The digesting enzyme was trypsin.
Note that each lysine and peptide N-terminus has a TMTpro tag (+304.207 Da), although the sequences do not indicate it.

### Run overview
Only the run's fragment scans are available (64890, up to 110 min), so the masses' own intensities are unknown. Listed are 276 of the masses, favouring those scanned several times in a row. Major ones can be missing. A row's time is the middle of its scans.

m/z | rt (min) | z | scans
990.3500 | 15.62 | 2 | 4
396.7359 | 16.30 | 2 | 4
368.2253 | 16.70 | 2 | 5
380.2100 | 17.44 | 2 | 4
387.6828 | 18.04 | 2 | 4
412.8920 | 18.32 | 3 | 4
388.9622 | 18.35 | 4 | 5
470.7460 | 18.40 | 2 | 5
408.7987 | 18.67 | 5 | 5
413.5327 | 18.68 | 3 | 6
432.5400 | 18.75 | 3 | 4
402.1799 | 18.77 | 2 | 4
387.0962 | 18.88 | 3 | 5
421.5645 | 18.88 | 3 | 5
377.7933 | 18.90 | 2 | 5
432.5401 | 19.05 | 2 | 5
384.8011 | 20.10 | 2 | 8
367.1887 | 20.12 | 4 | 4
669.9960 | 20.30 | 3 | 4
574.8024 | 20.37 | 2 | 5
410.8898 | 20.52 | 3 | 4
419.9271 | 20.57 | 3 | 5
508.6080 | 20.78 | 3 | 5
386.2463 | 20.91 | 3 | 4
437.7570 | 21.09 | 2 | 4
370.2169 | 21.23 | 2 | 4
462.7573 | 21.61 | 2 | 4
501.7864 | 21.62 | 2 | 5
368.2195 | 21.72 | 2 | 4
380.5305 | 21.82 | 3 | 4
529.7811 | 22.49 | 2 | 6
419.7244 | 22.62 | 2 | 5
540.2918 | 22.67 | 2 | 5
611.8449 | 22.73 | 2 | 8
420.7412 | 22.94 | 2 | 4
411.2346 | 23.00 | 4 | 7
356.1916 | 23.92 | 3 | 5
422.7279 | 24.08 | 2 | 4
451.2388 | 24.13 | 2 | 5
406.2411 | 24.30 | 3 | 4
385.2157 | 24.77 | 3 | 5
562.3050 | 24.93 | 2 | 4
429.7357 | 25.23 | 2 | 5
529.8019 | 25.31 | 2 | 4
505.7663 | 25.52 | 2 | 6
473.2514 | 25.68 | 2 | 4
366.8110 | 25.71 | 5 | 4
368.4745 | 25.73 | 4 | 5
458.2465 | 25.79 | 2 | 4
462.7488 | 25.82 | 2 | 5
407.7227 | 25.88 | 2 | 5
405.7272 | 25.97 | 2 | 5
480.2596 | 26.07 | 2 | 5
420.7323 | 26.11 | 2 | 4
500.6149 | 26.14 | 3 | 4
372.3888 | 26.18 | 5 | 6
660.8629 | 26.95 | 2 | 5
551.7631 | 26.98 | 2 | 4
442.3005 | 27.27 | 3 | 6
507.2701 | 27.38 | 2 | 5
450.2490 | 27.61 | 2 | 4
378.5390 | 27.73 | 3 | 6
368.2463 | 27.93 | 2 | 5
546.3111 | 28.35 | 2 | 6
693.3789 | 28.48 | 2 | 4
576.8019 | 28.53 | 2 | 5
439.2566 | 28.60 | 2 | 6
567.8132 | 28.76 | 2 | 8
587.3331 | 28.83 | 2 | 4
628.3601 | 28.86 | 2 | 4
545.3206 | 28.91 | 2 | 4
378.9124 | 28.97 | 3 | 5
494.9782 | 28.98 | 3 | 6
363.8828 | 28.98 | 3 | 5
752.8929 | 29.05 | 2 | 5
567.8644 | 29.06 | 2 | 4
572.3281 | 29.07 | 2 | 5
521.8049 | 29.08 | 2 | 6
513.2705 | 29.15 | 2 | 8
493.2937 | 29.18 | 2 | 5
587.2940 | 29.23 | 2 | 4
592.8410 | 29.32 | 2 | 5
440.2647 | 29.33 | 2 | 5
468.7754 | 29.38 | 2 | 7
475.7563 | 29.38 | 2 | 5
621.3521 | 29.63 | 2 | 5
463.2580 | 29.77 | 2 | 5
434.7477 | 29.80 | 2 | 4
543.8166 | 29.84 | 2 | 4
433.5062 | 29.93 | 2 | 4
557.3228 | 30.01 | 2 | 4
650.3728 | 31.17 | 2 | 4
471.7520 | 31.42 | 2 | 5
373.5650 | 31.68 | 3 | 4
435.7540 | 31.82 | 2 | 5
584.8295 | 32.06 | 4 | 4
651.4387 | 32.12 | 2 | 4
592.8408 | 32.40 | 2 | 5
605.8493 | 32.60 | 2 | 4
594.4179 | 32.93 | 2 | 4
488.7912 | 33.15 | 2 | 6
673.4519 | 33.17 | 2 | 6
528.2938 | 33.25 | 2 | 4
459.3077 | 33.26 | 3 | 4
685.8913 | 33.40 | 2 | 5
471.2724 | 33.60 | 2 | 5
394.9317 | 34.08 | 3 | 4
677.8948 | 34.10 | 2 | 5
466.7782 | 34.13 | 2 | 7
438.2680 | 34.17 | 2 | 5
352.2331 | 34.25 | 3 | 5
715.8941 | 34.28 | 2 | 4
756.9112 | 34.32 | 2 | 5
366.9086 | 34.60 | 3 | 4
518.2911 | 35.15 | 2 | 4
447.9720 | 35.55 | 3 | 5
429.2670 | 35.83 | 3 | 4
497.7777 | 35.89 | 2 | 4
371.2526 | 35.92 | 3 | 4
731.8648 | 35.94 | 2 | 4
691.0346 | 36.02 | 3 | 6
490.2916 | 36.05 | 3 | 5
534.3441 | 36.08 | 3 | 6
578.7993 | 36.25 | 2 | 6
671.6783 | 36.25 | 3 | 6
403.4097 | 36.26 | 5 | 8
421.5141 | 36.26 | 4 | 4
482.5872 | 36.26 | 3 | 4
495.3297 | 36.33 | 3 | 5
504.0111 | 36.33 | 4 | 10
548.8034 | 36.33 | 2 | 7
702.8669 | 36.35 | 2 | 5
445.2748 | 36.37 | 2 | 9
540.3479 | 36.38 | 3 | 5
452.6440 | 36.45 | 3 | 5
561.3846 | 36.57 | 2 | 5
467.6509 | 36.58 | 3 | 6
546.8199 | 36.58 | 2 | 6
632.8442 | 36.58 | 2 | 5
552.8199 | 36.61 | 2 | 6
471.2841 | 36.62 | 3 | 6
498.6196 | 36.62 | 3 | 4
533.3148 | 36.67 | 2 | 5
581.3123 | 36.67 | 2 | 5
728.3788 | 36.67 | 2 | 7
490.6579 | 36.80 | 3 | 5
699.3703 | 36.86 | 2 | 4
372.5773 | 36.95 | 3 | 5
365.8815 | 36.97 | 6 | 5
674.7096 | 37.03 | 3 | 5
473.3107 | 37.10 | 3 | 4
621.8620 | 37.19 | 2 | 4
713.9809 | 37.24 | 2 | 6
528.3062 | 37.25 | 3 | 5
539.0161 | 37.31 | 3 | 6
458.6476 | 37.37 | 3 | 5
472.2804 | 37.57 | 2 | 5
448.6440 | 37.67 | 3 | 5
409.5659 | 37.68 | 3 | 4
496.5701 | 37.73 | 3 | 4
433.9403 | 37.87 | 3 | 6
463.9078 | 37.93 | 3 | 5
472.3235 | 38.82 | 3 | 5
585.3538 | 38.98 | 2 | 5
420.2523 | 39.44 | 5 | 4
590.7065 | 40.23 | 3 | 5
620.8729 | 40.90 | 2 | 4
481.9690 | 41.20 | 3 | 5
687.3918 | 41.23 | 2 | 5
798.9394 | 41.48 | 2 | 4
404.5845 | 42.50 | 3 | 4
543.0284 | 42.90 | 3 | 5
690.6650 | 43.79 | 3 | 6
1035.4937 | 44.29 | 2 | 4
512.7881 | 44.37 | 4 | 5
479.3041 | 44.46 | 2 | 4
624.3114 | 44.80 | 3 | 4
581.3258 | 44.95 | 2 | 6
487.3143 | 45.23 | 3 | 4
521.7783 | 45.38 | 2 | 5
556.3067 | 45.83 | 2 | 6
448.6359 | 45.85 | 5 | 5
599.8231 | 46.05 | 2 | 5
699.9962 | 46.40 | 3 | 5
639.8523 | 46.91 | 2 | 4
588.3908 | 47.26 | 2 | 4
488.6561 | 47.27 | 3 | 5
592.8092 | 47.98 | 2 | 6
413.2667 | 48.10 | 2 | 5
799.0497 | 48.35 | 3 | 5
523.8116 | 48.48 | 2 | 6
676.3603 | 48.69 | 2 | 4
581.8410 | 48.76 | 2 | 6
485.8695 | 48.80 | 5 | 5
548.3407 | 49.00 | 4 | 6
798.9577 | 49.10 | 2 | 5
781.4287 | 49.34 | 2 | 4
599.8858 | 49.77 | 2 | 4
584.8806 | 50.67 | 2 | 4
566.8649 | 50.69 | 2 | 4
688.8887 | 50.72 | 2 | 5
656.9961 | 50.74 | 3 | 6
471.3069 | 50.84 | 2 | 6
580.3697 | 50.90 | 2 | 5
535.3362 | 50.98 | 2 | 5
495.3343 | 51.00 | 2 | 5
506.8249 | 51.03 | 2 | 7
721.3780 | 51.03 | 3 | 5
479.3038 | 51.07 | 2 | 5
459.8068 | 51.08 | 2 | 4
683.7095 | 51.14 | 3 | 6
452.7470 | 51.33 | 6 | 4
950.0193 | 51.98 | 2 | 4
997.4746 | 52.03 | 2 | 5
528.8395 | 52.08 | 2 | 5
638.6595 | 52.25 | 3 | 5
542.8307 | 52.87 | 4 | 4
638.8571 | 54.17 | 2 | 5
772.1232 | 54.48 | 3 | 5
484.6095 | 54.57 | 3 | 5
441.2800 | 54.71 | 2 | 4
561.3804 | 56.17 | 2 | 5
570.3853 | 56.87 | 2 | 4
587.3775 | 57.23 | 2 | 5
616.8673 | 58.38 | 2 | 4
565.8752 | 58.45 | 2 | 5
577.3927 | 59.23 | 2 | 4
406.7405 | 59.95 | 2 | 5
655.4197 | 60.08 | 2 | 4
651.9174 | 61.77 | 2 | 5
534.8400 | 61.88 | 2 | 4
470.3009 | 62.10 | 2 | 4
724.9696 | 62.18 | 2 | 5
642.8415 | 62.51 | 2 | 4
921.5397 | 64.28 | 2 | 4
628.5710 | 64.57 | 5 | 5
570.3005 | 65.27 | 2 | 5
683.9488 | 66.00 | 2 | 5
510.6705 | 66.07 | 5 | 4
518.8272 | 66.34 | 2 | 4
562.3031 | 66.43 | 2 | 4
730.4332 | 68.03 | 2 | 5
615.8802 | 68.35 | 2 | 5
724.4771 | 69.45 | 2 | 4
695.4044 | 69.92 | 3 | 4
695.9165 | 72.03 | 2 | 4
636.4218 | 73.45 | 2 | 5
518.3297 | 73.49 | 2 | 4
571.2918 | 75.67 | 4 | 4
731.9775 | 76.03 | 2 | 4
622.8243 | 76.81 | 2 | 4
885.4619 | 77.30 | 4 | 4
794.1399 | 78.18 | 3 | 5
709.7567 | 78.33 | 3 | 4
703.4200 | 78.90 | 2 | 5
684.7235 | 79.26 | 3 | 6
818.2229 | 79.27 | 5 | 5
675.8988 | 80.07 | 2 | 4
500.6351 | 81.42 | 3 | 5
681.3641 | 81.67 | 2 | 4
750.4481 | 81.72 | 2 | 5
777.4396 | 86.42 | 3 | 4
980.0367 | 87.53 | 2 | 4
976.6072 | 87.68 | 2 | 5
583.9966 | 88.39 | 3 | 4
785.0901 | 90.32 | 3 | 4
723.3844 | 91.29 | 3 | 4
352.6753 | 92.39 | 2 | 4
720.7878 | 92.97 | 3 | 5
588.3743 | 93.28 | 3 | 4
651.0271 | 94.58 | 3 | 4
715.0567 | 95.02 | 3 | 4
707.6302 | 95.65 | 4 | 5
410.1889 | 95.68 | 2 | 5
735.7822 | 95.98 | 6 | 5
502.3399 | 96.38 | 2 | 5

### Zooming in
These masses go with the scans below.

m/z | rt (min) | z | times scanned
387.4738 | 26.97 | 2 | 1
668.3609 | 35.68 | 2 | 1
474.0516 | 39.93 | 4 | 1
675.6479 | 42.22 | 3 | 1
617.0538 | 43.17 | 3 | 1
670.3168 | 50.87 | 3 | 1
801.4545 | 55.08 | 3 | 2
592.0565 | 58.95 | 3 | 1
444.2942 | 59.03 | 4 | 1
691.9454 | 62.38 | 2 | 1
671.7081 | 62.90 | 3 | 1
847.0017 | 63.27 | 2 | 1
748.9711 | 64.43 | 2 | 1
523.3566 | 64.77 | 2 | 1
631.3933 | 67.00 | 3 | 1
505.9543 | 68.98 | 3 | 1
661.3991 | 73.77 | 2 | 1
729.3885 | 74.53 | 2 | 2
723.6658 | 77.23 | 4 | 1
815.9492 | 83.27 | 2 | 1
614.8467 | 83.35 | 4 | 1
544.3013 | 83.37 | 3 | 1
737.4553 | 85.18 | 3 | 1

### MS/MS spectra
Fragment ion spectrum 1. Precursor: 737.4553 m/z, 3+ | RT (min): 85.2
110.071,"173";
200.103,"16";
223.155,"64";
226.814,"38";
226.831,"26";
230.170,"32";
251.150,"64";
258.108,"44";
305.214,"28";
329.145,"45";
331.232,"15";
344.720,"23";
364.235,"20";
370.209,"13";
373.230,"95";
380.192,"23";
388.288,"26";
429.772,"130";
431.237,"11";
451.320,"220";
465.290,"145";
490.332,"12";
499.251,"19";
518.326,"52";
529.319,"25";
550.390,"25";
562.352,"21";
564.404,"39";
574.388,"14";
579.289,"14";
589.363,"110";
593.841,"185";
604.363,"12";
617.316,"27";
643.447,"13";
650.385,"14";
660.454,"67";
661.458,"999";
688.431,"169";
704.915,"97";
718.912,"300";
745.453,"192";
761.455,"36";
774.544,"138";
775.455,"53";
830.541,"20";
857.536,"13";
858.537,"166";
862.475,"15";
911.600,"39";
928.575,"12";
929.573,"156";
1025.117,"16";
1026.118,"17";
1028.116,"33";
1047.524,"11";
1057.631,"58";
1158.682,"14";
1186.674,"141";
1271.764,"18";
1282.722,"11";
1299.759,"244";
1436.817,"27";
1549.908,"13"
Fragment annotation:
  110.071 immonium H
  200.103 int(AQ)
  223.155 int(LH-CO)
  251.150 int(LH)
  258.108 int(QE)
  305.214 cleaved tag
  329.145 int(AQE)
  331.232 y3²⁺
  364.235 int(LHI)
  370.209 int(GLAQ)
  380.192 int(ELH)
  451.320 y1
  490.332 a3
  518.326 b3
  564.404 y2
  589.363 b4
  643.447 y3-H2O
  661.458 y3
  688.431 b5
  718.912 b12²⁺
  745.453 b6
  774.544 y4
  775.455 b13²⁺
  830.541 a7
  858.537 b7
  911.600 y5
  929.573 b8
  1057.631 b9
  1158.682 a10
  1186.674 b10
  1271.764 a11
  1282.722 b11-NH3
  1299.759 b11
  1436.817 b12
  1549.908 b13
Candidate sequences:
* GGVAVGLAQELHIPIK - 0.99

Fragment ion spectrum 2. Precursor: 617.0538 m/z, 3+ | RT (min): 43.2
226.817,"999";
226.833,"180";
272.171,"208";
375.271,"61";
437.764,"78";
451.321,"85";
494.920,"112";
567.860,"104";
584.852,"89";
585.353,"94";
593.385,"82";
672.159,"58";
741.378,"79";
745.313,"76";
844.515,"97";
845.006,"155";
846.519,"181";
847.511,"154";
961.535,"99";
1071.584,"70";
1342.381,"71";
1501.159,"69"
Fragment annotation: no ion series assigned
Candidate sequences: unknown

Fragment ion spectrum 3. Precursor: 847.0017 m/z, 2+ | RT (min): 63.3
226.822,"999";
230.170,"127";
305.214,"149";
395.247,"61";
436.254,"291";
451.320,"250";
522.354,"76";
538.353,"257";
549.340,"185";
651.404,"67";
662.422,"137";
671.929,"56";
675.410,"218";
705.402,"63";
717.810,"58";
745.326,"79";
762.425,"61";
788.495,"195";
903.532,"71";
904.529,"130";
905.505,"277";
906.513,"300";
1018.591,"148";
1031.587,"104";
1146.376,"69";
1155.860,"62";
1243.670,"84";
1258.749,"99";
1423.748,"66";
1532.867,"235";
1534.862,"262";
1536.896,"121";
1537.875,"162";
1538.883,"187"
Fragment annotation:
  305.214 cleaved tag
  436.254 b1
  451.320 y1
  538.353 y2
  549.340 b2
  662.422 b3
  675.410 y3
  788.495 y4
  905.505 b5
  906.513 b5 iso1
  1018.591 b6
  1031.587 y6
Candidate sequences:
* MLIQDIHSK - 0.99

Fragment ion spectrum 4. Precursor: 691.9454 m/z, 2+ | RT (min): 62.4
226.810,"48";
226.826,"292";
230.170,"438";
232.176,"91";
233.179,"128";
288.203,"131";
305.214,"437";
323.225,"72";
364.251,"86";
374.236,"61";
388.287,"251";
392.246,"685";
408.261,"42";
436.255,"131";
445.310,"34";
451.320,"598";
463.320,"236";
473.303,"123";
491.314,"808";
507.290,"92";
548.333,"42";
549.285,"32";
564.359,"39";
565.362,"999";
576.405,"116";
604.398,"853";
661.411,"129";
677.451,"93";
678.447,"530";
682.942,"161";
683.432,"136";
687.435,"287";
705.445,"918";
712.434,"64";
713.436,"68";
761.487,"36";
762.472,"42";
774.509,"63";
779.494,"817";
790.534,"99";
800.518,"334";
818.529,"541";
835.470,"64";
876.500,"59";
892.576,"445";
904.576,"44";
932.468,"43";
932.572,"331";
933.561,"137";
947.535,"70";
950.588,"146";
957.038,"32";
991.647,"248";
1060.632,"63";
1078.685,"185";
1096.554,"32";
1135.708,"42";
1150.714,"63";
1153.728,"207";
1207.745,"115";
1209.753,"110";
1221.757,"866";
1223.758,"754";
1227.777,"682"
Fragment annotation:
  305.214 cleaved tag
  364.251 a1
  392.246 b1
  451.320 y1
  463.320 a2
  473.303 b2-H2O
  491.314 b2
  548.333 y2-NH3
  565.362 y2
  576.405 a3
  604.398 b3
  677.451 a4
  678.447 y3
  682.942 p-H2O²⁺
  683.432 p-NH3²⁺
  687.435 b4-H2O
  705.445 b4
  761.487 y4-H2O
  762.472 y4-NH3
  779.494 y4
  790.534 a5
  800.518 b5-H2O
  818.529 b5
  892.576 y5
  904.576 a6
  932.572 b6
  991.647 y6
Candidate sequences:
* SVLTINK - 0.99

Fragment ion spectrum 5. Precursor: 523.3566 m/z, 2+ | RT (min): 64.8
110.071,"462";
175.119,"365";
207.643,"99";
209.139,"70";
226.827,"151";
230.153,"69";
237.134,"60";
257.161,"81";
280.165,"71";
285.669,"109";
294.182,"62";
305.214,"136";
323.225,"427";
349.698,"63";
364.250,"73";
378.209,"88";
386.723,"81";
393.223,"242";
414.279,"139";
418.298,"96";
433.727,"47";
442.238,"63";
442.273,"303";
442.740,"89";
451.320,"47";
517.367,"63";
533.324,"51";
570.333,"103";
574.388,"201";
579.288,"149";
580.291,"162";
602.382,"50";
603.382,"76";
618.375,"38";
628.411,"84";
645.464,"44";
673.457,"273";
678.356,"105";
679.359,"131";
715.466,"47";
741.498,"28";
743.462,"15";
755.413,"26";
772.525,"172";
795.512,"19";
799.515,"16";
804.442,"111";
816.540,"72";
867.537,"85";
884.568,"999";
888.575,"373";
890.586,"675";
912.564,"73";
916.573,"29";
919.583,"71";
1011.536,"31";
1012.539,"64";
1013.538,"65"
Fragment annotation:
  175.119 y1
  257.161 y2-NH3
  305.214 cleaved tag
  418.298 b1
  517.367 b2
  574.388 b3
  628.411 y6
  645.464 a4
  673.457 b4
  772.525 b5
Candidate sequences:
* LVGVVVR - 0.80
* other - 0.20

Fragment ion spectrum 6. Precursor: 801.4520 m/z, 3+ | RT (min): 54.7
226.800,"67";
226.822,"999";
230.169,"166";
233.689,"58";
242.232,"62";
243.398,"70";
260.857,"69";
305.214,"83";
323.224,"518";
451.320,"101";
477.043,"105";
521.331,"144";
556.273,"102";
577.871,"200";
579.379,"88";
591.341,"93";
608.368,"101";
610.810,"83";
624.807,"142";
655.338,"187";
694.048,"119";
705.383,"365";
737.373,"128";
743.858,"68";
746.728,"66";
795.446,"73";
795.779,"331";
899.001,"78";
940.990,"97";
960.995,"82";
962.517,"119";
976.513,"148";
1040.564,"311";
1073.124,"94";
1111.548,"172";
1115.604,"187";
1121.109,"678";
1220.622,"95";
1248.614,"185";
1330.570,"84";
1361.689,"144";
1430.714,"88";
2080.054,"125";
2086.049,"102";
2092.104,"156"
Fragment annotation: no ion series assigned
Candidate sequences: no reliable match

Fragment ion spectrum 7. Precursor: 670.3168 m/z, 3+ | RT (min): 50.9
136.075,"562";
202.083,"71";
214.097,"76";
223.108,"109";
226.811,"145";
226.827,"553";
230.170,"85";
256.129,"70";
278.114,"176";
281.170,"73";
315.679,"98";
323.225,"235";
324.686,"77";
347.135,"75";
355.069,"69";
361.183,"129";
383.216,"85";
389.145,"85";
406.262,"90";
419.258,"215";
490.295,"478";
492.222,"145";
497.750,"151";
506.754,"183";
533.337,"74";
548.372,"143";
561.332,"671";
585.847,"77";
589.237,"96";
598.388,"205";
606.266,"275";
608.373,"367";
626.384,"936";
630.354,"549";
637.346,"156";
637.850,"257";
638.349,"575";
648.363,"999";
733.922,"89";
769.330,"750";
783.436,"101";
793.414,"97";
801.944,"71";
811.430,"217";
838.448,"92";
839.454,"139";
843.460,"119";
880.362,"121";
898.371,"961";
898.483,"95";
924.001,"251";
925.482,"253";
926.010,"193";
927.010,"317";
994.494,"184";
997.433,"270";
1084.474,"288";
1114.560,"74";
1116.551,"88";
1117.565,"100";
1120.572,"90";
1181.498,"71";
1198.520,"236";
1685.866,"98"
Fragment annotation:
  136.075 immonium Y
  202.083 int(NS)
  278.114 int(YN)
  361.183 y3
  419.258 b1
  490.295 b2
  492.222 y4
  533.337 a3
  561.332 b3
  589.237 y5-NH3
  606.266 y5
  630.354 b4-H2O
  648.363 b4
  769.330 y6
  783.436 a5
  793.414 b5-H2O
  811.430 b5
  880.362 y7-H2O
  898.371 y7
  994.494 b7-H2O
  997.433 y8
  1084.474 y9
  1181.498 y10-NH3
  1198.520 y10
Candidate sequences:
* NAASYNSVEYNMADR - 0.99

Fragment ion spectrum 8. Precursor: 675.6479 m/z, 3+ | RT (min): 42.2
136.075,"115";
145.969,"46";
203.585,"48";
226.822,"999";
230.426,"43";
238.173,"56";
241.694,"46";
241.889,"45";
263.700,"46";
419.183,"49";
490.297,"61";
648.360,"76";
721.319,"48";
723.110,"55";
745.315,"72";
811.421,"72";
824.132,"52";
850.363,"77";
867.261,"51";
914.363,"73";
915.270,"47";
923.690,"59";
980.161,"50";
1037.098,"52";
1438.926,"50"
Relative to scan 7, the neutral mass is about 15.99 Da heavier. Shared peaks include scan 7's b2, b4 and b5. Shifted by that mass: scan 7's y7 to 914.363.
Fragment annotation:
  136.075 immonium Y
  490.297 b2
  648.360 b4
  811.421 b5
  850.363 y7-CH4SO
  914.363 y7
Candidate sequences:
* NAASYNSVEYNM[Oxidation]ADR - 0.90

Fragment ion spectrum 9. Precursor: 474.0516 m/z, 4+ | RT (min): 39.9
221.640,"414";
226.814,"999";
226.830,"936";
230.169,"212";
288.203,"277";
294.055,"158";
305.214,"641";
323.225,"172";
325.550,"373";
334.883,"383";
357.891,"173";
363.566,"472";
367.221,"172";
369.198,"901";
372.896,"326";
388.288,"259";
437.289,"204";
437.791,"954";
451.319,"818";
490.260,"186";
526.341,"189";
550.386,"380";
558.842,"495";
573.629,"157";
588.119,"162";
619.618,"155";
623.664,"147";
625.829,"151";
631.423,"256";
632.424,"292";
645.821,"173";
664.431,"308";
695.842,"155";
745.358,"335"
Fragment annotation:
  221.640 b1²⁺
  305.214 cleaved tag
  334.883 b3³⁺
  372.896 b4³⁺
  437.791 b2²⁺
  451.319 y1
  550.386 y2
  558.842 b4²⁺
  664.431 y3
Candidate sequences:
* HKQNINVK - 0.99

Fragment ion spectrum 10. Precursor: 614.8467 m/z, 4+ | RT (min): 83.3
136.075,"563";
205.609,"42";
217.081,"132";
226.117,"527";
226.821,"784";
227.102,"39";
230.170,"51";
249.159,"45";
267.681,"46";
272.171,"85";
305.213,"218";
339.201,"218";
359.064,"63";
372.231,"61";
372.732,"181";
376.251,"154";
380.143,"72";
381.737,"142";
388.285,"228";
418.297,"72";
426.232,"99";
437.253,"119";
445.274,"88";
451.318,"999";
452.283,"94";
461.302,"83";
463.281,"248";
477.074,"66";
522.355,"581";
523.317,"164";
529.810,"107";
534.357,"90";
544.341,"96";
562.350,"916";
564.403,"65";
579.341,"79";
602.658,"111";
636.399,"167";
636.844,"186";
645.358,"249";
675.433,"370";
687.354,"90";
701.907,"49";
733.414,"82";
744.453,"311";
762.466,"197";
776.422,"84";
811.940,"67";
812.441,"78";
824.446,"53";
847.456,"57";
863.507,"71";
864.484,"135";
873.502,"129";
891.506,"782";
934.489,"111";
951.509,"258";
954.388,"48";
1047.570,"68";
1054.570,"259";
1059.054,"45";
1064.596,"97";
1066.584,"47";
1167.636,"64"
Fragment annotation:
  136.075 immonium Y
  217.081 int(SE)
  226.117 int(PQ)
  305.213 cleaved tag
  339.201 int(LPQ)
  376.251 b1
  380.143 int(SEY)
  426.232 int(PQIS)
  445.274 b2-H2O
  451.318 y1
  452.283 int(LPQI)
  463.281 b2
  522.355 y2
  534.357 a3
  544.341 b3-H2O
  562.350 b3
  636.399 y3
  636.844 y9-NH3²⁺
  645.358 y9²⁺
  675.433 b4
  701.907 y10²⁺
  733.414 y4-NH3
  744.453 b5-H2O
  762.466 b5
  847.456 y5-NH3
  863.507 a6
  864.484 y5
  873.502 b6-H2O
  891.506 b6
  934.489 y6-NH3
  951.509 y6
  1047.570 y7-NH3
  1054.570 b7
  1064.596 y7
Candidate sequences:
* ASVLSEYLPQISNNNAK - 0.99

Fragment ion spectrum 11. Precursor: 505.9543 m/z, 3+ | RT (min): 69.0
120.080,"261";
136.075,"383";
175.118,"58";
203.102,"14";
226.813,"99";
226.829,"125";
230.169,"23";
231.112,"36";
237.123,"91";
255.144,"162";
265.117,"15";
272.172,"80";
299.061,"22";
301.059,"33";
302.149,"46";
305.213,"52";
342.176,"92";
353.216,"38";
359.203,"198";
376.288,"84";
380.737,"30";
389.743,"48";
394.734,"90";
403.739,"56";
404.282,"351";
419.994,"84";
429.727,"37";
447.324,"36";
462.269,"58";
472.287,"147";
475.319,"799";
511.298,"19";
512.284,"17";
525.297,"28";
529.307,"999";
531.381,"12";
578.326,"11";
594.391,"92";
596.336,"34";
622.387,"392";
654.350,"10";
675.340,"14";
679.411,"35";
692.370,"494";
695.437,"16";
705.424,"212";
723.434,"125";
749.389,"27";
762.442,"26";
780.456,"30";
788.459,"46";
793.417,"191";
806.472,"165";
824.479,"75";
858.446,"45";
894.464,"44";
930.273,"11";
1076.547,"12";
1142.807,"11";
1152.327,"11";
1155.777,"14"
Fragment annotation:
  120.080 immonium F
  136.075 immonium Y
  175.118 y1
  203.102 int(TT)
  237.123 int(TY-CO)
  255.144 y2-NH3
  265.117 int(TY)
  272.172 y2
  305.213 cleaved tag
  342.176 y3-NH3
  359.203 y3
  376.288 a1
  404.282 b1
  447.324 a2
  472.287 y4
  475.319 b2
  511.298 y5-H2O
  512.284 y5-NH3
  529.307 y5
  594.391 a3
  622.387 b3
  675.340 y6-NH3
  692.370 y6
  695.437 a4
  705.424 b4-H2O
  723.434 b4
  793.417 y7
  806.472 b5-H2O
  824.479 b5
  894.464 y8
Candidate sequences:
* VAFTTYGISPR - 0.99

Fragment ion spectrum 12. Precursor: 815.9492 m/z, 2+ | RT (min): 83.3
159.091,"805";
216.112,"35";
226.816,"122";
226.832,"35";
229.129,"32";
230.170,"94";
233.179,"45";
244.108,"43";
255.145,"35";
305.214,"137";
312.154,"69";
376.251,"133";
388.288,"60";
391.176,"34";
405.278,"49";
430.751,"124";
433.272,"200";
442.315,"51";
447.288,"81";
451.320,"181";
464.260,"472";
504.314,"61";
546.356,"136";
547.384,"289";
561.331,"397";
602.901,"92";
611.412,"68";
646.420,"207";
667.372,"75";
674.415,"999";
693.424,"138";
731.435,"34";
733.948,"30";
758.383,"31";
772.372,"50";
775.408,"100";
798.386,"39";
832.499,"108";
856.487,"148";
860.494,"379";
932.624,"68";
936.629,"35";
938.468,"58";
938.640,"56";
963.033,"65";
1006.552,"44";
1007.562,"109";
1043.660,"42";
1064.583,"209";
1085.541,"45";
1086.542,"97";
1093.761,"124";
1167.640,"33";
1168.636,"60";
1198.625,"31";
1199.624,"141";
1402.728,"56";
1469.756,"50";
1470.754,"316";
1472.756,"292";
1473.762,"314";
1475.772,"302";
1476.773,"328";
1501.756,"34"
Fragment annotation:
  229.129 y2-NH3
  305.214 cleaved tag
  405.278 a1
  433.272 b1
  464.260 y4
  546.356 b2
  693.424 b3
  758.383 y7-NH3
  775.408 y7
  856.487 b4
  938.468 y8
  1085.541 y9
  1167.640 b7
  1198.625 y10
Candidate sequences:
* QLFYPVDFAAR - 0.99

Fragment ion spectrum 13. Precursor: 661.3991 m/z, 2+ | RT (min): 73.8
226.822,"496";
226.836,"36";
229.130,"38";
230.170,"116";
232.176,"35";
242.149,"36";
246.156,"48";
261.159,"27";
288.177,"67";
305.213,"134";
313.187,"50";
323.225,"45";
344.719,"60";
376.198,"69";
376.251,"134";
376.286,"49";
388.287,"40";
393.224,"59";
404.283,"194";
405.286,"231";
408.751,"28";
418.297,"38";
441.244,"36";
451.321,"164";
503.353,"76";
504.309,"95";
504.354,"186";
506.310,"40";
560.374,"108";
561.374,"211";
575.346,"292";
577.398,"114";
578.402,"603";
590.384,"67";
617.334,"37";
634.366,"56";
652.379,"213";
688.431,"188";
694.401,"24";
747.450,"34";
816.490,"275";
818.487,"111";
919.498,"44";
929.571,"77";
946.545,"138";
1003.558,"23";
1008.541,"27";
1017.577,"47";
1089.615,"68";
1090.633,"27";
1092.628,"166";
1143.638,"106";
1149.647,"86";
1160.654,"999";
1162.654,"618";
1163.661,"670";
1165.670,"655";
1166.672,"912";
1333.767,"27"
Fragment annotation:
  229.130 y2-NH3
  246.156 y2
  305.213 cleaved tag
  376.198 y3-NH3
  376.251 b1
  393.224 y3
  504.309 b2
  506.310 y4
  575.346 b3
  617.334 y5-NH3
  634.366 y5
  688.431 b4
  747.450 y6
  816.490 b5
  818.487 y7
  929.571 b6
  946.545 y8
Candidate sequences:
* AQALQLFAR - 0.99

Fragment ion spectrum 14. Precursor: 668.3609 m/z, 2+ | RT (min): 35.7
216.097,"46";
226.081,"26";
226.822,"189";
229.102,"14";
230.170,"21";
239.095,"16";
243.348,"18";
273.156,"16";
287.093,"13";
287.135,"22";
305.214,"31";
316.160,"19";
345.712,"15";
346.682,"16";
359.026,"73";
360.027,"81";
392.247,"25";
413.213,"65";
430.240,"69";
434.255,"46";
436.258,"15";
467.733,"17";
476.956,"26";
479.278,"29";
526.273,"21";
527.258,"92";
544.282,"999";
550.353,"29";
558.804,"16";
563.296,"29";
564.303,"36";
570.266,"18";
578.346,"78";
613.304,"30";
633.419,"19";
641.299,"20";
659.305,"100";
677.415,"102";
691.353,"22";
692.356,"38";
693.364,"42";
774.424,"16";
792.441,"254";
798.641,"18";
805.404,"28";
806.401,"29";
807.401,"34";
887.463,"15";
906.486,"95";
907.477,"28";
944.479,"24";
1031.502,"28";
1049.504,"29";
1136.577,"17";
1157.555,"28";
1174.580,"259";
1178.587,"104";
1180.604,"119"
Fragment annotation:
  305.214 cleaved tag
  316.160 y3-NH3
  392.247 b1
  413.213 y4-NH3
  430.240 y4
  479.278 b2
  526.273 y5-H2O
  527.258 y5-NH3
  544.282 y5
  550.353 a3
  578.346 b3
  641.299 y6-H2O
  659.305 y6
  677.415 b4
  774.424 b5-H2O
  792.441 b5
  906.486 b6
  944.479 y9
Candidate sequences:
* SSVVN[Deamidated]NPTGR - 0.99

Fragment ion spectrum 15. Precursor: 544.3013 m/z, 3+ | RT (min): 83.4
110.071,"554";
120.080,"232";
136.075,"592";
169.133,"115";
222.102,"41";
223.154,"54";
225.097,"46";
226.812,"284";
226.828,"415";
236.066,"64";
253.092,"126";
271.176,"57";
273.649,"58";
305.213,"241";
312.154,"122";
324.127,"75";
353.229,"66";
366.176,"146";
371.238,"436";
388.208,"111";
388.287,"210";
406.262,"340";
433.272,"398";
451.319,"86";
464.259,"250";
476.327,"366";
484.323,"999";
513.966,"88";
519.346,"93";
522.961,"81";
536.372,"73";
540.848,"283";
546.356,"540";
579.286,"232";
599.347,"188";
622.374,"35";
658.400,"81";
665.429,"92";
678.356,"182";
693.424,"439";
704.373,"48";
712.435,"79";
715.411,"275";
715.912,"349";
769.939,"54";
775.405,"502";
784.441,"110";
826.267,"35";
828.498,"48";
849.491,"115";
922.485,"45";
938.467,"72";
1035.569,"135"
Same neutral mass as scan 12, at another charge and at about the same time. Shared peaks include that scan's b1, b2, b3, y4, y7 and y8.
Fragment annotation:
  120.080 immonium F
  136.075 immonium Y
  305.213 cleaved tag
  312.154 int(PVD)
  388.208 y7²⁺
  433.272 b1
  464.259 y4
  546.356 b2
  579.286 y5
  665.429 a3
  678.356 y6
  693.424 b3
  775.405 y7
  938.467 y8
Candidate sequences:
* QLFYPVDFAAR - 0.99
Probably co-isolated: TIKEYADHIWHIDPVRL, charge 5, m/z 543.71; its peaks: y4 484.323, b2 519.346, y5 599.347, y6 712.435, y7 849.491, y8 1035.569

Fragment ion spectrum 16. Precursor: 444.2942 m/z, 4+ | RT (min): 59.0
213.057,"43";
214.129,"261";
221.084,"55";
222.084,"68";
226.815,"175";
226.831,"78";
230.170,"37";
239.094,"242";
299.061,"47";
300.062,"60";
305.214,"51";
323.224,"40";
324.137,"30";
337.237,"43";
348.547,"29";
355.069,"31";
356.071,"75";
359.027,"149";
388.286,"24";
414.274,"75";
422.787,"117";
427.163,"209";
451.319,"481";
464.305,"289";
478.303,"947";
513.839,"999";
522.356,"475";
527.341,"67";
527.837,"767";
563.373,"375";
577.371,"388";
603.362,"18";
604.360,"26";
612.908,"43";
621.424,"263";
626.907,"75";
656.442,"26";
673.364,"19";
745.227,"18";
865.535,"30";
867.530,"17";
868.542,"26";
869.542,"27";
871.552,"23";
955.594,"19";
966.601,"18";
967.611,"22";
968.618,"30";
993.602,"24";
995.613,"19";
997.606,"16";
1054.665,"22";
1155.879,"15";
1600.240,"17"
Fragment annotation:
  305.214 cleaved tag
  337.237 b3²⁺
  414.274 b5²⁺
  451.319 y1
  478.303 b6²⁺
  522.356 y2
  527.837 b7²⁺
  577.371 b8²⁺
  621.424 y3
  626.907 b9²⁺
  656.442 b3-NH3
  955.594 b6
  1054.665 b7
Candidate sequences:
* VIRPGQVVVAK - 0.99

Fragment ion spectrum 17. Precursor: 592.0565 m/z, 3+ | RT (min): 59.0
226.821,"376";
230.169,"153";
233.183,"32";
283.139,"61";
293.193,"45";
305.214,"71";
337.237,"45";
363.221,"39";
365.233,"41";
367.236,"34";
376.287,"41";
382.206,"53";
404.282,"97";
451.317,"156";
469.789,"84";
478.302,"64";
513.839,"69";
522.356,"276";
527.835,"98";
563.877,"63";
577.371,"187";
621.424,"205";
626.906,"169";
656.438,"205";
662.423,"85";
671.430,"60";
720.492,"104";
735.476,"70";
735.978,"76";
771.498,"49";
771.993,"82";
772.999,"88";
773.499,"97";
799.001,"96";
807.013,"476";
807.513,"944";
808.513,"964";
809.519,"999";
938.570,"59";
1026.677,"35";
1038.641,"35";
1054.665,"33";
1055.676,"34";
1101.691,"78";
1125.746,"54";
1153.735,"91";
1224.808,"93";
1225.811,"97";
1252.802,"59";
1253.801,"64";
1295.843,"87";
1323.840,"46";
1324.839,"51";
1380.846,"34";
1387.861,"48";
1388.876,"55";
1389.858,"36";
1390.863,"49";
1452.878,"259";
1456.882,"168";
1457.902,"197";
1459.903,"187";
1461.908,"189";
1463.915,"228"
The same neutral mass as scan 16, at another charge and at about the same time. Shared peaks include that scan's b6²⁺, b7, b7²⁺, b8²⁺, b9²⁺, y1, y2 and y3.
Fragment annotation:
  283.139 int(PGQ)
  305.214 cleaved tag
  337.237 b3²⁺
  376.287 a1
  382.206 int(PGQV)
  404.282 b1
  451.317 y1
  469.789 b6-NH3²⁺
  478.302 b6²⁺
  522.356 y2
  527.835 b7²⁺
  577.371 b8²⁺
  621.424 y3
  626.906 b9²⁺
  656.438 b3-NH3
  662.423 b10²⁺
  720.492 y4
  938.570 b6-NH3
  1026.677 a7
  1054.665 b7
  1055.676 b7 iso1
  1101.691 y8
  1125.746 a8
  1153.735 b8
  1224.808 a9
  1225.811 a9 iso1
  1252.802 b9
  1253.801 b9 iso1
  1295.843 a10
  1323.840 b10
  1324.839 b10 iso1
Candidate sequences:
* VIRPGQVVVAK - 0.99

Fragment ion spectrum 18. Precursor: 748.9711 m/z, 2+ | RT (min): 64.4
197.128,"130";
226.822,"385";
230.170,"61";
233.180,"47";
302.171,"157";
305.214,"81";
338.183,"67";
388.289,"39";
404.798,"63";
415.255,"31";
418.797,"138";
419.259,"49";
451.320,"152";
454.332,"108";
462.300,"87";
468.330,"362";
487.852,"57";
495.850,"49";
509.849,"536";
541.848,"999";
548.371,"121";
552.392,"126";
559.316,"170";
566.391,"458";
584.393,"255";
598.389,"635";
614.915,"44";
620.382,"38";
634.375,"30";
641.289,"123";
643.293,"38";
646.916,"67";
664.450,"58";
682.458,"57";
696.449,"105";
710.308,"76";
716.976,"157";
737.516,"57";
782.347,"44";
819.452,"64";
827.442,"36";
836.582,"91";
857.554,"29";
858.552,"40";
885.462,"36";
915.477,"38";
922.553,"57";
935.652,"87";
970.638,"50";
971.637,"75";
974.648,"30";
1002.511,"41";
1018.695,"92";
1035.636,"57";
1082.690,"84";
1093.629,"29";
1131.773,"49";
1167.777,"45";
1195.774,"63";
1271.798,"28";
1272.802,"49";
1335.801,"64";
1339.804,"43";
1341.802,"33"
Fragment annotation:
  302.171 y3
  305.214 cleaved tag
  415.255 y4
  541.848 b4²⁺
  598.389 b5²⁺
  646.916 b6²⁺
  696.449 b7²⁺
  716.976 p-CH4SO²⁺
  737.516 b1
  836.582 b2
  935.652 b3
  1018.695 b4-CH4SO
  1082.690 b4
  1131.773 b5-CH4SO
  1167.777 a5
  1195.774 b5
Candidate sequences:
* KVVM[Oxidation]IPVS - 0.99

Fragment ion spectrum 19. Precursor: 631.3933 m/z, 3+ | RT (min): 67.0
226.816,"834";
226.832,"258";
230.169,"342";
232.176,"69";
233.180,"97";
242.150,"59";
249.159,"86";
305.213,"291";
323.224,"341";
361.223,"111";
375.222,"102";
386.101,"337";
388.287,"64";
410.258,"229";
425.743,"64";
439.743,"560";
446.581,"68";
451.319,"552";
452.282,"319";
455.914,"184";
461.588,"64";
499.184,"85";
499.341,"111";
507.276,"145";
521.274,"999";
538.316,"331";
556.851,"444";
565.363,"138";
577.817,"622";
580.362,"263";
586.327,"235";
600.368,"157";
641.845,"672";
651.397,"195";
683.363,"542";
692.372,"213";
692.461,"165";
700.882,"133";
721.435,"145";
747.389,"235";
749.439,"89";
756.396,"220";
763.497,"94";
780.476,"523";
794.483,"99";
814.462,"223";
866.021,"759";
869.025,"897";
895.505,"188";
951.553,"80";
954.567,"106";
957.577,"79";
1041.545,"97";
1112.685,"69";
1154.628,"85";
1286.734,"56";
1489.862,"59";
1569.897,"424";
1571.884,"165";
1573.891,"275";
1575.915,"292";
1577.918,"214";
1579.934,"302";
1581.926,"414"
Fragment annotation:
  305.213 cleaved tag
  439.743 y5-NH3²⁺
  451.319 y1
  452.282 b1
  499.341 b3²⁺
  556.851 b4²⁺
  565.363 b2
  580.362 y2
  600.368 b5²⁺
  721.435 b7²⁺
  780.476 y4
  895.505 y5
  1112.685 b4
Candidate sequences:
* FLKDSIEK - 0.99

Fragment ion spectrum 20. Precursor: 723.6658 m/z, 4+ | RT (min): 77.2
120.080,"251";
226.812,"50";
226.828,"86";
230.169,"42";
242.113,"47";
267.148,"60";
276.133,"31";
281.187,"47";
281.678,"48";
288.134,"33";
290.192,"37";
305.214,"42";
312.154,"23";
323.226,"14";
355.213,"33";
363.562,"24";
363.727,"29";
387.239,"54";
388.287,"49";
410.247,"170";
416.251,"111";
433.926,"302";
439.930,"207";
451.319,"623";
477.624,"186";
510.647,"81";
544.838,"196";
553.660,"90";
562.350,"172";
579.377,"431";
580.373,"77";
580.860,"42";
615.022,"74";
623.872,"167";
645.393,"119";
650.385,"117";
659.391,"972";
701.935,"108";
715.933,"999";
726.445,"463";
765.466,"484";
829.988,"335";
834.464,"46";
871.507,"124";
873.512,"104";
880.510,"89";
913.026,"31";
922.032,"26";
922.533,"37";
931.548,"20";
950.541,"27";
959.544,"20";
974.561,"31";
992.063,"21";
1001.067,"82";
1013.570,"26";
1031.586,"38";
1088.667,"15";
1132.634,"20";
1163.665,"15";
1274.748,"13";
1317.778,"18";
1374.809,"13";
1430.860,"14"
Fragment annotation:
  120.080 immonium F
  276.133 int(FQ)
  281.678 y2-NH3²⁺
  290.192 y2²⁺
  305.214 cleaved tag
  355.213 y3-NH3²⁺
  363.562 b4³⁺
  363.727 y3²⁺
  387.239 b5³⁺
  416.251 b6³⁺
  439.930 b7³⁺
  451.319 y1
  477.624 b8³⁺
  510.647 b9³⁺
  544.838 b4²⁺
  553.660 b10³⁺
  562.350 y2-NH3
  579.377 y2
  623.872 b6²⁺
  650.385 b7-H2O²⁺
  659.391 b7²⁺
  715.933 b8²⁺
  726.445 y3
  765.466 b9²⁺
  829.988 b10²⁺
  871.507 b11-H2O²⁺
  873.512 y4
  880.510 b11²⁺
  922.032 b12-H2O²⁺
  922.533 b12-H2O²⁺ iso1
  950.541 b13-H2O²⁺
  959.544 b13²⁺
  974.561 y5
  1001.067 b14-H2O²⁺
  1013.570 y6-H2O
  1031.586 y6
  1088.667 b4
  1132.634 y7
  1317.778 b7
  1430.860 b8
Candidate sequences:
* HKVDASAIVETTGTFFQK - 0.99

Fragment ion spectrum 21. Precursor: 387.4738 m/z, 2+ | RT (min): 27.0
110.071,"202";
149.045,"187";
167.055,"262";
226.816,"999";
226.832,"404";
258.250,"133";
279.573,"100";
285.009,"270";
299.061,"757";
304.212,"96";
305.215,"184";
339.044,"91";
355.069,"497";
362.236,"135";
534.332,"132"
Fragment annotation: no ion series assigned
Candidate sequences: no reliable match

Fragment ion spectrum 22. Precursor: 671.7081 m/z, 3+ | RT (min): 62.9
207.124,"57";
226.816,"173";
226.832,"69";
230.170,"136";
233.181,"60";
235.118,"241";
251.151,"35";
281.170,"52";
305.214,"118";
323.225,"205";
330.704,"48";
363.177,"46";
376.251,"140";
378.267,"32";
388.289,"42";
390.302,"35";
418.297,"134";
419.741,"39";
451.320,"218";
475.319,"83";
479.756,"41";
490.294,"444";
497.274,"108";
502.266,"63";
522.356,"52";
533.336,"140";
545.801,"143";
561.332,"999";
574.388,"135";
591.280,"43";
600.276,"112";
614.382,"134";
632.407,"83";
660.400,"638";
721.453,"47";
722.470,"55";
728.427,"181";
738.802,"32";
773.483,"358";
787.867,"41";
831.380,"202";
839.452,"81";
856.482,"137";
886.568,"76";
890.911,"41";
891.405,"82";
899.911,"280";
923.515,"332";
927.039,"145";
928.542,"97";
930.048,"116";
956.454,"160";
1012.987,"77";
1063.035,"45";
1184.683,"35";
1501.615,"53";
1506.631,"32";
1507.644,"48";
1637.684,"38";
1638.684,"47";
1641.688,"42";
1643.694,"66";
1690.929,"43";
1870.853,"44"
Fragment annotation:
  305.214 cleaved tag
  363.177 int(PHQ)
  390.302 a1
  418.297 b1
  451.320 y1
  475.319 b2
  497.274 y5²⁺
  545.801 y6²⁺
  574.388 b3
  614.382 y2
  721.453 b4
  728.427 y3
  839.452 y4-NH3
  856.482 y4
  923.515 b6
Candidate sequences:
* IGVFSDPHQNYK - 0.99

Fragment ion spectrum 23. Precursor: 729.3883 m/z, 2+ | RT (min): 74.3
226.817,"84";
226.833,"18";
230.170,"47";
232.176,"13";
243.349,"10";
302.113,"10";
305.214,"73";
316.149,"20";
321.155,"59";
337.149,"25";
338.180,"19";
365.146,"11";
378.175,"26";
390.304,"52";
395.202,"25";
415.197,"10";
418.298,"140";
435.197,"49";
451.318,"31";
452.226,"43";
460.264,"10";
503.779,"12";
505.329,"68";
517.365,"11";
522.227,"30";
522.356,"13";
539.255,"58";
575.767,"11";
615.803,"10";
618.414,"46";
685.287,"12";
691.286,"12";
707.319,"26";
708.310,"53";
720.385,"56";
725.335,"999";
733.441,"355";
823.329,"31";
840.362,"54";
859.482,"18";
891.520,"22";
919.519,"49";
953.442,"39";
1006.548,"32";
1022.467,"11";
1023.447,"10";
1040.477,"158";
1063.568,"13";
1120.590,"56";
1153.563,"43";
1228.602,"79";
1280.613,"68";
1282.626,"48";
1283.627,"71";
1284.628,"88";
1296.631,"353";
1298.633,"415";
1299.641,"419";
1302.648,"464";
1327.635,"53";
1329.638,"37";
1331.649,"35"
Fragment annotation:
  302.113 int(DW)
  305.214 cleaved tag
  316.149 int(SLD)
  321.155 y2-NH3
  338.180 y2
  365.146 int(SGGY)
  378.175 y3-NH3
  390.304 a1
  395.202 y3
  415.197 int(LDW)
  418.298 b1
  435.197 y4-NH3
  452.226 y4
  505.329 b2
  522.227 y5-NH3
  539.255 y5
  618.414 b3
  707.319 y6-H2O
  708.310 y6-NH3
  720.385 p-H2O²⁺
  725.335 y6
  733.441 b4
  823.329 y7-NH3
  840.362 y7
  891.520 a5
  919.519 b5
  953.442 y8
  1006.548 b6
  1022.467 y9-H2O
  1023.447 y9-NH3
  1040.477 y9
  1063.568 b7
  1120.590 b8
Candidate sequences:
* LSLDWSGGYR - 0.99

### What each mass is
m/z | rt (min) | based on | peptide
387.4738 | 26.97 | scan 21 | unassigned
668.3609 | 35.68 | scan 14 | SSVVN[Deamidated]NPTGR
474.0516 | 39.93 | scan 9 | HKQNINVK
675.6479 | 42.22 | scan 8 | NAASYNSVEYNM[Oxidation]ADR
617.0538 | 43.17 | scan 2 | unassigned
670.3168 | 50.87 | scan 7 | NAASYNSVEYNMADR
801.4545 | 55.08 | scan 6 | unassigned
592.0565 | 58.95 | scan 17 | VIRPGQVVVAK
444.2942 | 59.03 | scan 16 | VIRPGQVVVAK
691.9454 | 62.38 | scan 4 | SVLTINK
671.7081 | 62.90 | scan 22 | IGVFSDPHQNYK
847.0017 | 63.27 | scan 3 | MLIQDIHSK
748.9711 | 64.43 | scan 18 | KVVM[Oxidation]IPVS
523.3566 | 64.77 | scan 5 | LVGVVVR (uncertain)
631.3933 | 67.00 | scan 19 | FLKDSIEK
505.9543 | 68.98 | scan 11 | VAFTTYGISPR
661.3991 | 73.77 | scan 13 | AQALQLFAR
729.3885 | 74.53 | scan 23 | LSLDWSGGYR
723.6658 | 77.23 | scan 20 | HKVDASAIVETTGTFFQK
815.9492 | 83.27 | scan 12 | QLFYPVDFAAR
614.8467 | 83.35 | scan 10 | ASVLSEYLPQISNNNAK
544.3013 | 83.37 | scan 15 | QLFYPVDFAAR
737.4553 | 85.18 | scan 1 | GGVAVGLAQELHIPIK